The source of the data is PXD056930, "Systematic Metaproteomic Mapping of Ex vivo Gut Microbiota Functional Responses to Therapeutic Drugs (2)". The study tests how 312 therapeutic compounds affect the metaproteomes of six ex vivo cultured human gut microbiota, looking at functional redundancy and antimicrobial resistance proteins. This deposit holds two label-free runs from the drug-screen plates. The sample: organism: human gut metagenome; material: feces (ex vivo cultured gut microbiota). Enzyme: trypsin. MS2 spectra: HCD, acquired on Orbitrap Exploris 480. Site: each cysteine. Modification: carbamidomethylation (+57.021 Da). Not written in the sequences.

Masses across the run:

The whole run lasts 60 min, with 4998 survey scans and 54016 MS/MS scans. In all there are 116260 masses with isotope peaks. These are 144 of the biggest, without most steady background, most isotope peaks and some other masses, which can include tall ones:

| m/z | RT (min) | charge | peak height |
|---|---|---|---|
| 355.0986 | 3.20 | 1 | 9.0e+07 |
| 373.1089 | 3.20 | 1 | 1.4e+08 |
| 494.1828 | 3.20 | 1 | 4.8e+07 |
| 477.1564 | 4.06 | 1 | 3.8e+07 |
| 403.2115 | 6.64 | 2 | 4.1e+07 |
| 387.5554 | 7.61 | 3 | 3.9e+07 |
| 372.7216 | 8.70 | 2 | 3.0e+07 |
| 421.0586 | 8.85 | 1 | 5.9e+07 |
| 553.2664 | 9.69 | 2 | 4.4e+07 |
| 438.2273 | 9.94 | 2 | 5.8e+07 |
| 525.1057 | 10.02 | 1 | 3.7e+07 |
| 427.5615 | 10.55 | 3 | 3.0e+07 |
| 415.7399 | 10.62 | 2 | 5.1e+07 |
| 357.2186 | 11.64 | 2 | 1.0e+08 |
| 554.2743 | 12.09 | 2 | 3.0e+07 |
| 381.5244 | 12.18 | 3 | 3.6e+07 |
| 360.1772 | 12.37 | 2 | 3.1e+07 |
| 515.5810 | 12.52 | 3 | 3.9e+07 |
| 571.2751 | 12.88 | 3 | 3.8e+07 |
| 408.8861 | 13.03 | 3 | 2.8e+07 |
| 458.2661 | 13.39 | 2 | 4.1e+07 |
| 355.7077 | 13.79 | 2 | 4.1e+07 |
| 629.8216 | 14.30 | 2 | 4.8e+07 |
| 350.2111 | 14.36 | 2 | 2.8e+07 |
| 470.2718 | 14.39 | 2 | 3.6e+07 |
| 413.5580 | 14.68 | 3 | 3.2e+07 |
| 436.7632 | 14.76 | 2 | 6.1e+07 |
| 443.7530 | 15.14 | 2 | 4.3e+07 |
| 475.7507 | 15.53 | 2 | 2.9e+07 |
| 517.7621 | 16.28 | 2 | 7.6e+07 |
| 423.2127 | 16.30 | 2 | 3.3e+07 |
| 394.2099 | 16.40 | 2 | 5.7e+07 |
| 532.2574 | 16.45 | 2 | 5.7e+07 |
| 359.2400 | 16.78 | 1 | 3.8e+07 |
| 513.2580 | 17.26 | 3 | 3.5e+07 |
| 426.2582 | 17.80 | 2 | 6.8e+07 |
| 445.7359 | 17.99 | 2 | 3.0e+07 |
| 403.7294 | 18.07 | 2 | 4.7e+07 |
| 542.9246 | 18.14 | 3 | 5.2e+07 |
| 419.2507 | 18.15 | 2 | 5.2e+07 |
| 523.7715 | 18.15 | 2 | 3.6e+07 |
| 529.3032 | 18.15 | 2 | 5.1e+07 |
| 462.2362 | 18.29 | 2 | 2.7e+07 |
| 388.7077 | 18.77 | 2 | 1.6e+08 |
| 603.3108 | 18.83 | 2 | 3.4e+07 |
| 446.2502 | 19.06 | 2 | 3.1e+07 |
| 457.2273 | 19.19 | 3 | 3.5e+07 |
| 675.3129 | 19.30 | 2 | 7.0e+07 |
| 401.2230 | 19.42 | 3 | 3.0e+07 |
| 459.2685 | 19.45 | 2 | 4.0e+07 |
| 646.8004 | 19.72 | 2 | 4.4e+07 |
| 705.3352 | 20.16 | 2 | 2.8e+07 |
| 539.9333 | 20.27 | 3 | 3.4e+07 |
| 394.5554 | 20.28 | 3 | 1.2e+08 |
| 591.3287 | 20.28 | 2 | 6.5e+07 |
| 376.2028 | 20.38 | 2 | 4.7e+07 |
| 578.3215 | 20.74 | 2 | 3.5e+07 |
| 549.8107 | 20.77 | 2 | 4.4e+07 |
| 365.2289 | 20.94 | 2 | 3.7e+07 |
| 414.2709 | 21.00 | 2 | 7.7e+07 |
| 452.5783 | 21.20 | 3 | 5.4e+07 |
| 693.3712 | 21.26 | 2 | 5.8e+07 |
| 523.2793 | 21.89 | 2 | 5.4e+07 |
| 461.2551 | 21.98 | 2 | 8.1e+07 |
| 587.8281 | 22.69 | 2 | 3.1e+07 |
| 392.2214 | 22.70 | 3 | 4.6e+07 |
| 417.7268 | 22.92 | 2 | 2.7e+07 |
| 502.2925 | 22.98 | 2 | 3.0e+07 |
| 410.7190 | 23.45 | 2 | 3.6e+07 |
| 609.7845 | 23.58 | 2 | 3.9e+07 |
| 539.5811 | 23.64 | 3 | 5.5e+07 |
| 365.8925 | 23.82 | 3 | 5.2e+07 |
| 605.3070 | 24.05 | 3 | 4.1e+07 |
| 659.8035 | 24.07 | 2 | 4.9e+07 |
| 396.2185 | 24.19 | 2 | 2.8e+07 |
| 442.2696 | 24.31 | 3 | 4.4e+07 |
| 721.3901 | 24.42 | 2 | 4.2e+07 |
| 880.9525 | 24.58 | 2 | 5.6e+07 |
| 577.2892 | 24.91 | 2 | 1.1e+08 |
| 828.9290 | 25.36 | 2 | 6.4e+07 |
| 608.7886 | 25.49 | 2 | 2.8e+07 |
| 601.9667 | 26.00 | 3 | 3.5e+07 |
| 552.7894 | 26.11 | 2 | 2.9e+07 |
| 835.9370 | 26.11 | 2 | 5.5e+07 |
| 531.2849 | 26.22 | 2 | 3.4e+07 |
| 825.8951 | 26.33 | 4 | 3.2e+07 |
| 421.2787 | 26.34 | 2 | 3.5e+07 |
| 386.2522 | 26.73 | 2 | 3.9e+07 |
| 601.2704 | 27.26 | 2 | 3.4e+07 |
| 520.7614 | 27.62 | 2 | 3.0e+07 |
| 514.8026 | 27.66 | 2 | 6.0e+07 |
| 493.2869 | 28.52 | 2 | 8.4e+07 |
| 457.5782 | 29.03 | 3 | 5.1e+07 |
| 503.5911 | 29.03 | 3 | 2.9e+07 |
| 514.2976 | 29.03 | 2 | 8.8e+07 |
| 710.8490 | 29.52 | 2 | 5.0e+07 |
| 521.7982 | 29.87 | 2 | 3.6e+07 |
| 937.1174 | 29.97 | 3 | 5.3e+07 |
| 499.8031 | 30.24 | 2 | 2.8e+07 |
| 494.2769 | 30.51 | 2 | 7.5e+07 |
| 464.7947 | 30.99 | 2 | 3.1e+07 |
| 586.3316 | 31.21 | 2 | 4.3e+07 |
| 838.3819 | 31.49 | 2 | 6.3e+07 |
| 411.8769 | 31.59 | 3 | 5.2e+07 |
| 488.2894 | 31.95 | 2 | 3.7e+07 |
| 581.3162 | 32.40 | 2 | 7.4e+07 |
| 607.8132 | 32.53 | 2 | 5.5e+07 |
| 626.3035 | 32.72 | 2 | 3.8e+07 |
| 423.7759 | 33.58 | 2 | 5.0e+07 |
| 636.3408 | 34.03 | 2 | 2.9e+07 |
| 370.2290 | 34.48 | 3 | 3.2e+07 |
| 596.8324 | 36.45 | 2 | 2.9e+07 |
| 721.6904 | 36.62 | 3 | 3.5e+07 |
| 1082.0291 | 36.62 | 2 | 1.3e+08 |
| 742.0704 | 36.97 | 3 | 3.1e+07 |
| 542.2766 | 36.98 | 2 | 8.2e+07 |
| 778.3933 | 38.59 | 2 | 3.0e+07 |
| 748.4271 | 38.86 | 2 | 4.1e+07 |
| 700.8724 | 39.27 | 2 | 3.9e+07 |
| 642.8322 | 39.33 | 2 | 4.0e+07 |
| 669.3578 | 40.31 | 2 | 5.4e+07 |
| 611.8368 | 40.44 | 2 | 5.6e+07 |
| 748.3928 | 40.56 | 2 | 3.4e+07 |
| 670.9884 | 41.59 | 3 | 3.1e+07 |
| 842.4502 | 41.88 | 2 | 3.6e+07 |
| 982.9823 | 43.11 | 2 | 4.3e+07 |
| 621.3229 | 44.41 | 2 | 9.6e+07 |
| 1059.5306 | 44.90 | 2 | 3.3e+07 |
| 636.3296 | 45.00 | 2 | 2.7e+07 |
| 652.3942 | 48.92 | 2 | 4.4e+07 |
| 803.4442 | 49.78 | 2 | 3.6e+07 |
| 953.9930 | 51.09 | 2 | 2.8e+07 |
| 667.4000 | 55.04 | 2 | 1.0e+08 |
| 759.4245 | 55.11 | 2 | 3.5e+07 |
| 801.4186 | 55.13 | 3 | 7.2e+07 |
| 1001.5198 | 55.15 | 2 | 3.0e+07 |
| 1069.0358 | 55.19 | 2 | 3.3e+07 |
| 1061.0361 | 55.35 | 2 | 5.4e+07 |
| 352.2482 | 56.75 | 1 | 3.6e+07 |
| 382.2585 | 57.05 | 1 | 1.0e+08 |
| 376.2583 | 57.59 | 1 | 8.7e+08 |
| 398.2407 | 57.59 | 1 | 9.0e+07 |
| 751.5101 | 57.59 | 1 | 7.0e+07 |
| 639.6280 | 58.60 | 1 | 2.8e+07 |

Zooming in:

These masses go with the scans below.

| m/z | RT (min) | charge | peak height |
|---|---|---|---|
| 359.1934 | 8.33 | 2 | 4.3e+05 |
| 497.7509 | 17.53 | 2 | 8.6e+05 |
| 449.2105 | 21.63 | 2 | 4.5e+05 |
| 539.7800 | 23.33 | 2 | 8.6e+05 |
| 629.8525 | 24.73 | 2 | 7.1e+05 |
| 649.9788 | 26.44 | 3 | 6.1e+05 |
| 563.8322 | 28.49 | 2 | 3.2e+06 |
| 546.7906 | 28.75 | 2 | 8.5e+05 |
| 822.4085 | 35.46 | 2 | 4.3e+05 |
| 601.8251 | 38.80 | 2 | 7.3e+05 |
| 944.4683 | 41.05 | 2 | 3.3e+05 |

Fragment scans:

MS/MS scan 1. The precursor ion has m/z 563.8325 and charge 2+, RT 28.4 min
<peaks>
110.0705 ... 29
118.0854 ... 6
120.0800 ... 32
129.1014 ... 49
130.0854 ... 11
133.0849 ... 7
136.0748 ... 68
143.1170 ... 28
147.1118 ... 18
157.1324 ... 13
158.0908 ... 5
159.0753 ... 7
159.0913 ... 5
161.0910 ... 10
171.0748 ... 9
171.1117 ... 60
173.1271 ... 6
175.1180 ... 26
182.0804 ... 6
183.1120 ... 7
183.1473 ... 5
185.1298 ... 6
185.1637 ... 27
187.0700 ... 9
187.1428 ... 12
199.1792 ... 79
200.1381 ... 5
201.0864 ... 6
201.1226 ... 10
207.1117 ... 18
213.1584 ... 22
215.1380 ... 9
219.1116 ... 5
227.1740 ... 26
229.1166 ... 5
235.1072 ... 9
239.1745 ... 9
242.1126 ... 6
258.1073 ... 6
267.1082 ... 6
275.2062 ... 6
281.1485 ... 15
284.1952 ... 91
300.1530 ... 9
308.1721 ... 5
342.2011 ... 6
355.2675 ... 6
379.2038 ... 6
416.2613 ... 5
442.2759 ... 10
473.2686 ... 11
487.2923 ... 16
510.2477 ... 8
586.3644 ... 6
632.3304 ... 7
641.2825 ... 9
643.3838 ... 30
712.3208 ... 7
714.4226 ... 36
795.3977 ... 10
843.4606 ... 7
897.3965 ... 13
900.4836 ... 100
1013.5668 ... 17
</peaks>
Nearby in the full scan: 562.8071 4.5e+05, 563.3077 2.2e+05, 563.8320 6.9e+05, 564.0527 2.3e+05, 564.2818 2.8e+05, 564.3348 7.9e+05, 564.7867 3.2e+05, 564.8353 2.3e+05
First choice: ILGEAGVAAGIR
Estimated confidence: near certain, 99%
Fragment matches: 158.0908: y1-NH3, 175.1180: y1, 199.1792: a2, 227.1740: b2, 258.1073: internal GEA, 284.1952: b3, 300.1530: internal LGE, 416.2613: y4, 487.2923: y5, 586.3644: y6, 643.3838: y7, 714.4226: y8, 843.4606: y9, 900.4836: y10, 1013.5668: y11

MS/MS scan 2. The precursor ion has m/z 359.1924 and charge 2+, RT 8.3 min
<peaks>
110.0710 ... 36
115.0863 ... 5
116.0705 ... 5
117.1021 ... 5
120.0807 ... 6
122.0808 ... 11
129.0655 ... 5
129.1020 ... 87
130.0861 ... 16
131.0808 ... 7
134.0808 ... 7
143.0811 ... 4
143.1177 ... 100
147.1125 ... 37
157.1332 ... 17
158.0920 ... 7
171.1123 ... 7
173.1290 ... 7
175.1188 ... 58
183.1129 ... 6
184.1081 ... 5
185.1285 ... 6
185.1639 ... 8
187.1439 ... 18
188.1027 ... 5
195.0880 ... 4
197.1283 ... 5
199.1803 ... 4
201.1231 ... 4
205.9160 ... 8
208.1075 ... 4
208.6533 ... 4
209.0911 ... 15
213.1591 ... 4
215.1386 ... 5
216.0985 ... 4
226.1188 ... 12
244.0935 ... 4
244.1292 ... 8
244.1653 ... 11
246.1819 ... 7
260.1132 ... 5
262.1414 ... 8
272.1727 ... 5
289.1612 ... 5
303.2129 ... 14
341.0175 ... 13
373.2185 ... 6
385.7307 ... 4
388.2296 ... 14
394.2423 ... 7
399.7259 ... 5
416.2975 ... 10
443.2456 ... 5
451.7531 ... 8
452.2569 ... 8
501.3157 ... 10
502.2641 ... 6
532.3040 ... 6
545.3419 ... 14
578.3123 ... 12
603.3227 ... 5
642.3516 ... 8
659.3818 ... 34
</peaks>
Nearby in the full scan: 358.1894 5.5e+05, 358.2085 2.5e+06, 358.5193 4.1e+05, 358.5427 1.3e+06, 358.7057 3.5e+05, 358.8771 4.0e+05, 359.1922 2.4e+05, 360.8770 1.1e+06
First choice: no confident match

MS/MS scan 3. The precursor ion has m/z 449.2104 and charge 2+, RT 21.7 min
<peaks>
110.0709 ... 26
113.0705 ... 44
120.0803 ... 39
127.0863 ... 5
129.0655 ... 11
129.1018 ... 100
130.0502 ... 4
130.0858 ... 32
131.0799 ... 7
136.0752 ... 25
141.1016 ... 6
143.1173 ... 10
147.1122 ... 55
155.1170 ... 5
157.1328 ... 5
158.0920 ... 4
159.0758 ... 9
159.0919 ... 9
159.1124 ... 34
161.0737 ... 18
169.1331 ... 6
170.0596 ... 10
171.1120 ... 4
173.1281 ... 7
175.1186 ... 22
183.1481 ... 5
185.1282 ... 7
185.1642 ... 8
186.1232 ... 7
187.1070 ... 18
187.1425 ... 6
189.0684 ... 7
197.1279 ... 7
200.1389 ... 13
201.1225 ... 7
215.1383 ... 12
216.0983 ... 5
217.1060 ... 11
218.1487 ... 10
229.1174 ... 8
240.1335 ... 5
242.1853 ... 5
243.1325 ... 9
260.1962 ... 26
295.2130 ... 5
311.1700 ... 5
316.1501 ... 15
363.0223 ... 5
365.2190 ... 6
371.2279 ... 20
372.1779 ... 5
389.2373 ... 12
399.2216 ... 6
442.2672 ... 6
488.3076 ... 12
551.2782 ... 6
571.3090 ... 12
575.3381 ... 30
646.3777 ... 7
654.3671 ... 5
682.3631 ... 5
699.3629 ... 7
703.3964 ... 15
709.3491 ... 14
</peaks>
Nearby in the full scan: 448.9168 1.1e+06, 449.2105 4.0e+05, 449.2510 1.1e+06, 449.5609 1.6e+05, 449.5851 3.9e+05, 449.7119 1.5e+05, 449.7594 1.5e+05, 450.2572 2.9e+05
First choice: GMSAADFAK
Estimated confidence: likely, 80%
Fragment matches: 120.0803: imm. F, 129.1018: y1-H2O, 130.0858: y1-NH3, 147.1122: y1, 161.0737: a2, 189.0684: b2, 201.1225: y2-NH3, 218.1487: y2, 365.2190: y3, 551.2782: y5, 709.3491: y7
Likely also present: AKLEEAGASVELK (3+, m/z 448.92): 200.1389: b2, 260.1962: y2, 389.2373: y3, 442.2672: b4, 488.3076: y4, 571.3090: b5, 575.3381: y5, 646.3777: y6, 699.3629: b7, 703.3964: y7

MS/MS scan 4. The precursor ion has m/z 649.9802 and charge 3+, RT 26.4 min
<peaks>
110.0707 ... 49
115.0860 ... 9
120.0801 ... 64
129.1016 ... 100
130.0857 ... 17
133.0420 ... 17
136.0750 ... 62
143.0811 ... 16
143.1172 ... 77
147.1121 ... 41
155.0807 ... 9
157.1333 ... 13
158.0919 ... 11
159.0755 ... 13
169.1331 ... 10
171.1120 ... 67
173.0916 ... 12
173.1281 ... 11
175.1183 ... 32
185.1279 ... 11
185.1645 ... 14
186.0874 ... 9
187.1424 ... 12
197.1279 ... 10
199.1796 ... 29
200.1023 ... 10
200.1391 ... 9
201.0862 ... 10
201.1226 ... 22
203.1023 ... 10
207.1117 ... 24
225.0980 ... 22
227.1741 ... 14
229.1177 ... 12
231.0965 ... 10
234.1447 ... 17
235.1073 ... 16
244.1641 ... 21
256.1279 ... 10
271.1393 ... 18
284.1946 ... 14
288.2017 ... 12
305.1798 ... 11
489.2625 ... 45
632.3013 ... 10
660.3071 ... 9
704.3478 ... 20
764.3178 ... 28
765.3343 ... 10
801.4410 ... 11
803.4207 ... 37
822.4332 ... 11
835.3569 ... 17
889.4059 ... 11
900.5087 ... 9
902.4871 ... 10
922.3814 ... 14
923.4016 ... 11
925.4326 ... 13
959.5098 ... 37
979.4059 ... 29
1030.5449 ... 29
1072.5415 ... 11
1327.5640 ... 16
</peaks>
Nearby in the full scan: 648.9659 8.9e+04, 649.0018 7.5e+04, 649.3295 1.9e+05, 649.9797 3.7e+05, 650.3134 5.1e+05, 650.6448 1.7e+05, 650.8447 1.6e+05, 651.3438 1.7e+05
First choice: VALLSHSNFGSADCPSASK
Estimated confidence: near certain, 99%
Fragment matches: 110.0707: imm. H, 120.0801: imm. F, 129.1016: y1-H2O, 130.0857: y1-NH3, 133.0420: imm. C(cam), 143.1172: a2, 147.1121: y1, 171.1120: b2, 234.1447: y2, 256.1279: internal PSA, 284.1946: b3, 305.1798: y3, 489.2625: y5, 764.3178: y7, 822.4332: b8, 835.3569: y8, 889.4059: y17^2, 922.3814: y9, 979.4059: y10, 1327.5640: y13

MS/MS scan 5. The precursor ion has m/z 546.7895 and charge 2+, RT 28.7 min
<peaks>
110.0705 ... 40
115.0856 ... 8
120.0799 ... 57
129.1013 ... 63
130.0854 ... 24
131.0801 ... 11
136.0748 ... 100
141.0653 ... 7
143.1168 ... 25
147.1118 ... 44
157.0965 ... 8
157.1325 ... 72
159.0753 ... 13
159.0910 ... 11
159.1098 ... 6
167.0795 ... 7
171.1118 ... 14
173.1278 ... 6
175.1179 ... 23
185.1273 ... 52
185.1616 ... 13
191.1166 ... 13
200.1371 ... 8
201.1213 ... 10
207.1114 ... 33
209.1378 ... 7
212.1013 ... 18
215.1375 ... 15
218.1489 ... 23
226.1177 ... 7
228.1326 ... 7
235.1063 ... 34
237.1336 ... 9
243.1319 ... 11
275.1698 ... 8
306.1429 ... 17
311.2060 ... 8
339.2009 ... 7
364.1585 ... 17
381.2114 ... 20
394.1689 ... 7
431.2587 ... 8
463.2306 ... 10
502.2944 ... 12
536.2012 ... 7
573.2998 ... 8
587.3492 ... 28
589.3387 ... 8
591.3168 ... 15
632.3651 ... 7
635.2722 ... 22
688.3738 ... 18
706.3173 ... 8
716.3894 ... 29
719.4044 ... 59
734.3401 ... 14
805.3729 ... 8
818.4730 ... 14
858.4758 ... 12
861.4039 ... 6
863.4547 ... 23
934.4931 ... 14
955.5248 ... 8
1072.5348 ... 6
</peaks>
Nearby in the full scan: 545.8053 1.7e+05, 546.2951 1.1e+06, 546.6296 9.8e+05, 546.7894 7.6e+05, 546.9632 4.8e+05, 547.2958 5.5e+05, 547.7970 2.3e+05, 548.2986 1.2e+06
First choice: YAAVWAGVQK
Estimated confidence: very likely, 90%
Fragment matches: 129.1013: y1-H2O, 130.0854: y1-NH3, 136.0748: imm. Y, 147.1118: y1, 159.0910: imm. W, 207.1114: a2, 228.1326: internal AGV, 235.1063: b2, 275.1698: y2, 306.1429: b3, 431.2587: y4, 502.2944: y5, 688.3738: y6, 858.4758: y8
Likely also present: LAVGDPEHVPAGIYAK (3+, m/z 546.30): 185.1273: b2, 218.1489: y2, 381.2114: y3, 719.4044: y7, 818.4730: y8, 955.5248: y9

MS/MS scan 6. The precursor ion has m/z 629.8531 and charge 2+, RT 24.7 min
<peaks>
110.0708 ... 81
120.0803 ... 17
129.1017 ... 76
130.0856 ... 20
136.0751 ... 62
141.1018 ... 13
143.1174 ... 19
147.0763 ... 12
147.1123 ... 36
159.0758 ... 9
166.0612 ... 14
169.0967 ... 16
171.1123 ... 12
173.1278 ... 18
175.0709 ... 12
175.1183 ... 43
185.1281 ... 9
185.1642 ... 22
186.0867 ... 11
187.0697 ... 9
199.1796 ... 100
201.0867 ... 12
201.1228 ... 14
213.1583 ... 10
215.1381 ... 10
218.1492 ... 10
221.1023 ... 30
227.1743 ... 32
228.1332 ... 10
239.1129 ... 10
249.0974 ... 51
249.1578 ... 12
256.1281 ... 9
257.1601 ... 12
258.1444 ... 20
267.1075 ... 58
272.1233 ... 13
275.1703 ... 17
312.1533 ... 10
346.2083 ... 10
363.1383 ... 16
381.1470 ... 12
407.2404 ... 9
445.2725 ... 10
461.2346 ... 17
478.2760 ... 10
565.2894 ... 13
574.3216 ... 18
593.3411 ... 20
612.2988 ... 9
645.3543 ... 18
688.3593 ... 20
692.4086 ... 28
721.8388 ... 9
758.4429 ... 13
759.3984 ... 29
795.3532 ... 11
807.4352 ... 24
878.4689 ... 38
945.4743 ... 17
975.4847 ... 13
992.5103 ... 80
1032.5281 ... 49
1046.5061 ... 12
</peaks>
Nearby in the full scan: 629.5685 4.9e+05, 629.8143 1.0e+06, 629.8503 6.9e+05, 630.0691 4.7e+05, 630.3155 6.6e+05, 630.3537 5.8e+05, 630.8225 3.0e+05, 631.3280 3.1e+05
First choice: LISSVANIDAQK
Estimated confidence: near certain, 99%
Fragment matches: 129.1017: y1-H2O, 130.0856: y1-NH3, 147.1123: y1, 199.1796: a2, 227.1743: b2, 257.1601: y2-H2O, 258.1444: y2-NH3, 275.1703: y2, 346.2083: y3, 461.2346: y4, 574.3216: y5, 688.3593: y6, 759.3984: y7, 1032.5281: y10
Likely also present: EHNADVTGFIR (2+, m/z 629.81): 175.1183: y1, 267.1075: b2, 593.3411: y5, 692.4086: y6, 807.4352: y7, 878.4689: y8, 992.5103: y9

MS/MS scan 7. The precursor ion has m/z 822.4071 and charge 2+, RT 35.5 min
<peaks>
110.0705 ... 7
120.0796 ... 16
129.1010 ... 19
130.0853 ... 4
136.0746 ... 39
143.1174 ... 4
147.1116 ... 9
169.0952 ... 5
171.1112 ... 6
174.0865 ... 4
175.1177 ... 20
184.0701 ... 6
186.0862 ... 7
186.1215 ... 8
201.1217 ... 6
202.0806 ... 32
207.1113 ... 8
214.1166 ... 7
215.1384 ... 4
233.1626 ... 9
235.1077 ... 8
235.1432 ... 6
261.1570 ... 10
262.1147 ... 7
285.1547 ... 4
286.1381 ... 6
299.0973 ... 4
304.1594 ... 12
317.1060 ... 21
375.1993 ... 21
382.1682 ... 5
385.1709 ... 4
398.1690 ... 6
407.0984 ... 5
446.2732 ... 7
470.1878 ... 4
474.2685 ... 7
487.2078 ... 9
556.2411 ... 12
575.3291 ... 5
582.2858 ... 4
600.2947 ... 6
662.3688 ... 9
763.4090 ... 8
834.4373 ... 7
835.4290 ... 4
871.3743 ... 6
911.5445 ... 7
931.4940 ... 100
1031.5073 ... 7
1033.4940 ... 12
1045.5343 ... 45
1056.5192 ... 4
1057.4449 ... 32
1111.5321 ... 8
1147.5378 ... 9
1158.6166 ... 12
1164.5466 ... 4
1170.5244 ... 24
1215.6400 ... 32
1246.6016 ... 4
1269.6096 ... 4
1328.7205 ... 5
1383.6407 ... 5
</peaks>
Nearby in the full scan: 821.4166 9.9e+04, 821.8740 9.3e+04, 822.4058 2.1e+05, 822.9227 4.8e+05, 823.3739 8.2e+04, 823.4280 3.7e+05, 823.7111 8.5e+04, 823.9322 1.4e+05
First choice: IFNVLGETVDHDER
Estimated confidence: near certain, 99%
Fragment matches: 110.0705: imm. H, 120.0796: imm. F, 175.1177: y1, 233.1626: a2, 261.1570: b2, 304.1594: y2, 375.1993: b3, 446.2732: a4, 474.2685: b4, 556.2411: y4, 871.3743: y7, 1057.4449: y9, 1170.5244: y10, 1269.6096: y11, 1383.6407: y12
Likely also present: NSDLGLNPATSGMVIR (2+, m/z 822.93): 202.0806: b2, 317.1060: b3, 487.2078: b5, 575.3291: y5, 600.2947: b6, 763.4090: y7, 834.4373: y8, 931.4940: y9, 1045.5343: y10, 1158.6166: y11, 1215.6400: y12, 1328.7205: y13

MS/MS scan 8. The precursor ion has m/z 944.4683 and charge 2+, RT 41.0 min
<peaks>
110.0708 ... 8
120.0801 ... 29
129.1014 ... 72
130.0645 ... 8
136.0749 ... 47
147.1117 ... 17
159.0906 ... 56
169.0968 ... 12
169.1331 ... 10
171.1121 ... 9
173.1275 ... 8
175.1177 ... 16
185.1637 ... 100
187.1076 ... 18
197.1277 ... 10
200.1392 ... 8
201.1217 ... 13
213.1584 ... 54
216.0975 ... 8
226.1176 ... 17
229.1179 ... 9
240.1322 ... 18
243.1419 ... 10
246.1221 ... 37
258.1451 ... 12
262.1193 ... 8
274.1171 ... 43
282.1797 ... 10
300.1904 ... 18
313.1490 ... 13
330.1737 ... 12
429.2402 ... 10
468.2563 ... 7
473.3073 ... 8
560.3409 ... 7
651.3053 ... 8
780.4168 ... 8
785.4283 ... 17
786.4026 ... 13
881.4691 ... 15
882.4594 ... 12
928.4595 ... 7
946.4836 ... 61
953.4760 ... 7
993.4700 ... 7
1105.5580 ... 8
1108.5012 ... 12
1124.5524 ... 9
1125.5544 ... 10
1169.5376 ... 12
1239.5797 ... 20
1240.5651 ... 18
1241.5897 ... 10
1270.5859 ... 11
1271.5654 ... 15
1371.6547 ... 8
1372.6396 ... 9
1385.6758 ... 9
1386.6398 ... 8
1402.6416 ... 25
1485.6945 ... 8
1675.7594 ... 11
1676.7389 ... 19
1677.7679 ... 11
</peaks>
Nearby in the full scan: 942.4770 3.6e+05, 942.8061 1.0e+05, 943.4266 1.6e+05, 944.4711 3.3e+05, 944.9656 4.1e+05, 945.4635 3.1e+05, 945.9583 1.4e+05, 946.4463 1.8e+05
First choice: LVSWYDNETGYSNKVL
Estimated confidence: very likely, 90%
Fragment matches: 136.0749: imm. Y, 159.0906: imm. W, 185.1637: a2, 213.1584: b2, 282.1797: b3-H2O, 300.1904: b3, 330.1737: internal SNK, 429.2402: internal SNKV, 468.2563: b4-H2O, 473.3073: y4, 560.3409: y5, 780.4168: y7, 881.4691: y8, 1108.5012: b9, 1124.5524: y10, 1125.5544: y10 13C, 1239.5797: y11, 1402.6416: y12, 1675.7594: y14

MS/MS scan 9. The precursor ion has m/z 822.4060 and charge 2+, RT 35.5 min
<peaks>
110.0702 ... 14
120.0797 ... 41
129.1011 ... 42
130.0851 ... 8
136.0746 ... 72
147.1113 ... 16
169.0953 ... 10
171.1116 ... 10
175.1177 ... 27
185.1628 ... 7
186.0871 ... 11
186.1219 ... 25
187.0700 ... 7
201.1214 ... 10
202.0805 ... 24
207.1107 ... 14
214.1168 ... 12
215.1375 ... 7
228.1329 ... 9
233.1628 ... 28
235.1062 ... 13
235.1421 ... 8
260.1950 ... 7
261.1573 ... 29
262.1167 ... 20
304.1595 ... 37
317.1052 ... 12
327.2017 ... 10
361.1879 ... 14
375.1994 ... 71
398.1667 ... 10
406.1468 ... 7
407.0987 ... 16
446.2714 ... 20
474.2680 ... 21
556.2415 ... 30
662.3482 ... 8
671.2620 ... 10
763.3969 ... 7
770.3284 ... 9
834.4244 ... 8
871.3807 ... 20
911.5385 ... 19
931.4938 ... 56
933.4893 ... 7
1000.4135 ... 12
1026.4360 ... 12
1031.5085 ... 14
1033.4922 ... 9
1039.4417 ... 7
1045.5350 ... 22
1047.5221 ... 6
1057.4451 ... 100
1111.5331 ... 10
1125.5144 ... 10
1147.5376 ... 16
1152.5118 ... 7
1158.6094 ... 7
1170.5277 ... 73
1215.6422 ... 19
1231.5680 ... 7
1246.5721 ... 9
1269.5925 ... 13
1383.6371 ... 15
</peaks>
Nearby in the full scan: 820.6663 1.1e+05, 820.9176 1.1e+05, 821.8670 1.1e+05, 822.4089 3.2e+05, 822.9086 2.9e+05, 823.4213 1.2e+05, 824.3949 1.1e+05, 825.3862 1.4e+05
The same precursor as scan 7 and at about the same time. The peaks in common include scan 7's y1, y2, y4, y7, y9, y10, y11 and y12.
First choice: IFNVLGETVDHDER
Estimated confidence: near certain, 99%
Fragment matches: 110.0702: imm. H, 120.0797: imm. F, 171.1116: internal LG, 175.1177: y1, 186.1219: internal NV-CO, 187.0700: internal GE, 201.1214: internal TV, 214.1168: internal NV, 233.1628: a2, 261.1573: b2, 262.1167: internal FN, 304.1595: y2, 327.2017: internal NVL, 375.1994: b3, 446.2714: a4, 474.2680: b4, 556.2415: y4, 671.2620: y5, 770.3284: y6, 871.3807: y7, 1000.4135: y8, 1039.4417: y9-H2O, 1057.4451: y9, 1152.5118: y10-H2O, 1170.5277: y10, 1269.5925: y11, 1383.6371: y12
Likely also present: NSDLGLNPATSGMVIR (2+, m/z 822.93): 202.0805: b2, 317.1052: b3, 931.4938: y9, 1045.5350: y10, 1215.6422: y12

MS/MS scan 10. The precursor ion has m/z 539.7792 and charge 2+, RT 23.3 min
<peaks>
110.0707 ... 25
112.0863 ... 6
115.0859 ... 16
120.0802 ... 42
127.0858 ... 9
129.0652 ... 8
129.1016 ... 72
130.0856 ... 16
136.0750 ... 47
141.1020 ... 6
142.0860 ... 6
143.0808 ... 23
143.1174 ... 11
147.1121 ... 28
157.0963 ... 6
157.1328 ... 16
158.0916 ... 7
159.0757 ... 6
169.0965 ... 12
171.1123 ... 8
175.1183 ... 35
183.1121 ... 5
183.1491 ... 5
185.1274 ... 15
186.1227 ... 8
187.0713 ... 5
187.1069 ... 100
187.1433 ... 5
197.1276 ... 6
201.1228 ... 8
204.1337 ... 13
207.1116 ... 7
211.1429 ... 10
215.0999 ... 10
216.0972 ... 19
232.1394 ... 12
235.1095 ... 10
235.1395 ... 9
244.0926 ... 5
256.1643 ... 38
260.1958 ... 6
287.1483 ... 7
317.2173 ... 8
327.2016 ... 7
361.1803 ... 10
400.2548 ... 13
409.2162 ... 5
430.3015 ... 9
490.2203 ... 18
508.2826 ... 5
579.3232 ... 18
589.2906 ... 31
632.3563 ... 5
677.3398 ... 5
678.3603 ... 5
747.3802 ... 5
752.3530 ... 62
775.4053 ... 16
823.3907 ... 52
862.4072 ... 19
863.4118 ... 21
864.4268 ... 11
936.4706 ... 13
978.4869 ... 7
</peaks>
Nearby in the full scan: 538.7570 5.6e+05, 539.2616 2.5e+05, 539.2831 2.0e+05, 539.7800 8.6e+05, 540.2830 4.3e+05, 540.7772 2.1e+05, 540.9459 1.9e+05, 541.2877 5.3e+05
First choice: AALAYVEEGR
Estimated confidence: near certain, 99%
Fragment matches: 112.0863: imm. R-NH3, 115.0859: a2, 136.0750: imm. Y, 143.0808: b2, 158.0916: y1-NH3, 175.1183: y1, 232.1394: y2, 256.1643: b3, 327.2016: b4, 361.1803: y3, 490.2203: y4, 589.2906: y5, 752.3530: y6, 823.3907: y7, 936.4706: y8
Likely also present: DVDDSDLGLK (2+, m/z 538.76): 147.1121: y1, 215.0999: b2, 260.1958: y2, 317.2173: y3, 430.3015: y4, 632.3563: y6, 747.3802: y7, 862.4072: y8

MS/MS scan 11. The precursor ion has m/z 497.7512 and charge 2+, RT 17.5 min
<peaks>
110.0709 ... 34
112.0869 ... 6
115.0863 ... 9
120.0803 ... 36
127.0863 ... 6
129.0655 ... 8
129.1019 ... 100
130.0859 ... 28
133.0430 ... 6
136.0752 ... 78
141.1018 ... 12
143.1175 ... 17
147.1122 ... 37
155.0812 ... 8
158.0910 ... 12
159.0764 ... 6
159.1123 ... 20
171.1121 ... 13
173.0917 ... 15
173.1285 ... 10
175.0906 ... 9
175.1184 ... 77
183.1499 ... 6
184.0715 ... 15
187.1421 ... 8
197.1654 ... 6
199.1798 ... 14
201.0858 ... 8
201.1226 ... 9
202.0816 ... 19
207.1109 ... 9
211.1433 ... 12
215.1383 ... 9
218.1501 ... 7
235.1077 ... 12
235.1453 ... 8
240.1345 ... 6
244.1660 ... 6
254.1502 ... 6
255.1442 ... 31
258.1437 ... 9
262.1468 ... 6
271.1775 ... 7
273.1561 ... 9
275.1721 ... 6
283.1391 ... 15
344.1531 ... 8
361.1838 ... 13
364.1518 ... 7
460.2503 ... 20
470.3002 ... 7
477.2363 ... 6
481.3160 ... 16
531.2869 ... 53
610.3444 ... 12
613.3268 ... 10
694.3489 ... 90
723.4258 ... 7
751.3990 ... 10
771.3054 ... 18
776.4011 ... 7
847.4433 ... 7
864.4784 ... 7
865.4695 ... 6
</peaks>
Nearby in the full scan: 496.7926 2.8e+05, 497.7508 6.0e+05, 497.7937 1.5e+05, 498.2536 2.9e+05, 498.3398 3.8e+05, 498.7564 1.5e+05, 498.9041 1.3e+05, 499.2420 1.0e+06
First choice: GGSVYAVADR
Estimated confidence: near certain, 99%
Fragment matches: 112.0869: imm. R-NH3, 136.0752: imm. Y, 158.0910: y1-NH3, 175.1184: y1, 184.0715: b3-H2O, 202.0816: b3, 283.1391: b4-H2O, 344.1531: y3-NH3, 361.1838: y3, 460.2503: y4, 531.2869: y5, 694.3489: y6

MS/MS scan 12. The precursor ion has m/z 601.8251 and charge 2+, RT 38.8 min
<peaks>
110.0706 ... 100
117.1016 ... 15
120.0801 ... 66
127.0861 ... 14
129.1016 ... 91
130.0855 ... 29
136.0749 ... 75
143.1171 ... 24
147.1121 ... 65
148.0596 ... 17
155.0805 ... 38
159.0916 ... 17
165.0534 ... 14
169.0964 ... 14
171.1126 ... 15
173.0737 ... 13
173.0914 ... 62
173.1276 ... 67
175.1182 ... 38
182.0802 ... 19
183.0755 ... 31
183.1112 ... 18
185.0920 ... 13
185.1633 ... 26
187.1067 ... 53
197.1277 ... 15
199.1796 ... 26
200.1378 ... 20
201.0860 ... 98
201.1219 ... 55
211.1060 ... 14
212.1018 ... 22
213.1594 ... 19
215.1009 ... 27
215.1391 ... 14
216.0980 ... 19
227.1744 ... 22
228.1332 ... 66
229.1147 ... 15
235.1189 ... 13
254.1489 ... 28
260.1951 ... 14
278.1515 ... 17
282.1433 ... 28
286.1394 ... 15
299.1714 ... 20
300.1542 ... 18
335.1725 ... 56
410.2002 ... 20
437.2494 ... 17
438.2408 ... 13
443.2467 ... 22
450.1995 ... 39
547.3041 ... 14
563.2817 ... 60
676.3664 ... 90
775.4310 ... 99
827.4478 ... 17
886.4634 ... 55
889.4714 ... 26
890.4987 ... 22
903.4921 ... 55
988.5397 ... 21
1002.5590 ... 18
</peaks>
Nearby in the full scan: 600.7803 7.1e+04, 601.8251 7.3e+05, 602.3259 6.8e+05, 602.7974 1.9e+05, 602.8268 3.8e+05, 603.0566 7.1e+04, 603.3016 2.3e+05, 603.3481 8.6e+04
First choice: EAVQVILDGMK
Estimated confidence: near certain, 99%
Fragment matches: 129.1016: y1-H2O, 130.0855: y1-NH3, 147.1121: y1, 173.0914: a2, 183.0755: b2-H2O, 201.0860: b2, 278.1515: y2, 282.1433: y5^2, 286.1394: internal LDG, 299.1714: internal AVQ, 300.1542: b3, 335.1725: y3, 410.2002: b4-H2O, 443.2467: y8-H2O^2, 450.1995: y4, 563.2817: y5, 676.3664: y6, 775.4310: y7, 886.4634: y8-NH3, 903.4921: y8, 1002.5590: y9

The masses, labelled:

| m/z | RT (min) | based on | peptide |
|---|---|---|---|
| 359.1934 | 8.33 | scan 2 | not assigned |
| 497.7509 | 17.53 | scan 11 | GGSVYAVADR |
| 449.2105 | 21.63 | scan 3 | GMSAADFAK (uncertain) |
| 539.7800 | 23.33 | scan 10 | AALAYVEEGR |
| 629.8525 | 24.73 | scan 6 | LISSVANIDAQK |
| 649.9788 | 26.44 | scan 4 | VALLSHSNFGSADCPSASK |
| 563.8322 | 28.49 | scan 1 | ILGEAGVAAGIR |
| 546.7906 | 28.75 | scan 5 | YAAVWAGVQK |
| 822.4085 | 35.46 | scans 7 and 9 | IFNVLGETVDHDER |
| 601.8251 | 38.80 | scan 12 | EAVQVILDGMK |
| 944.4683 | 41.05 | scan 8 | LVSWYDNETGYSNKVL |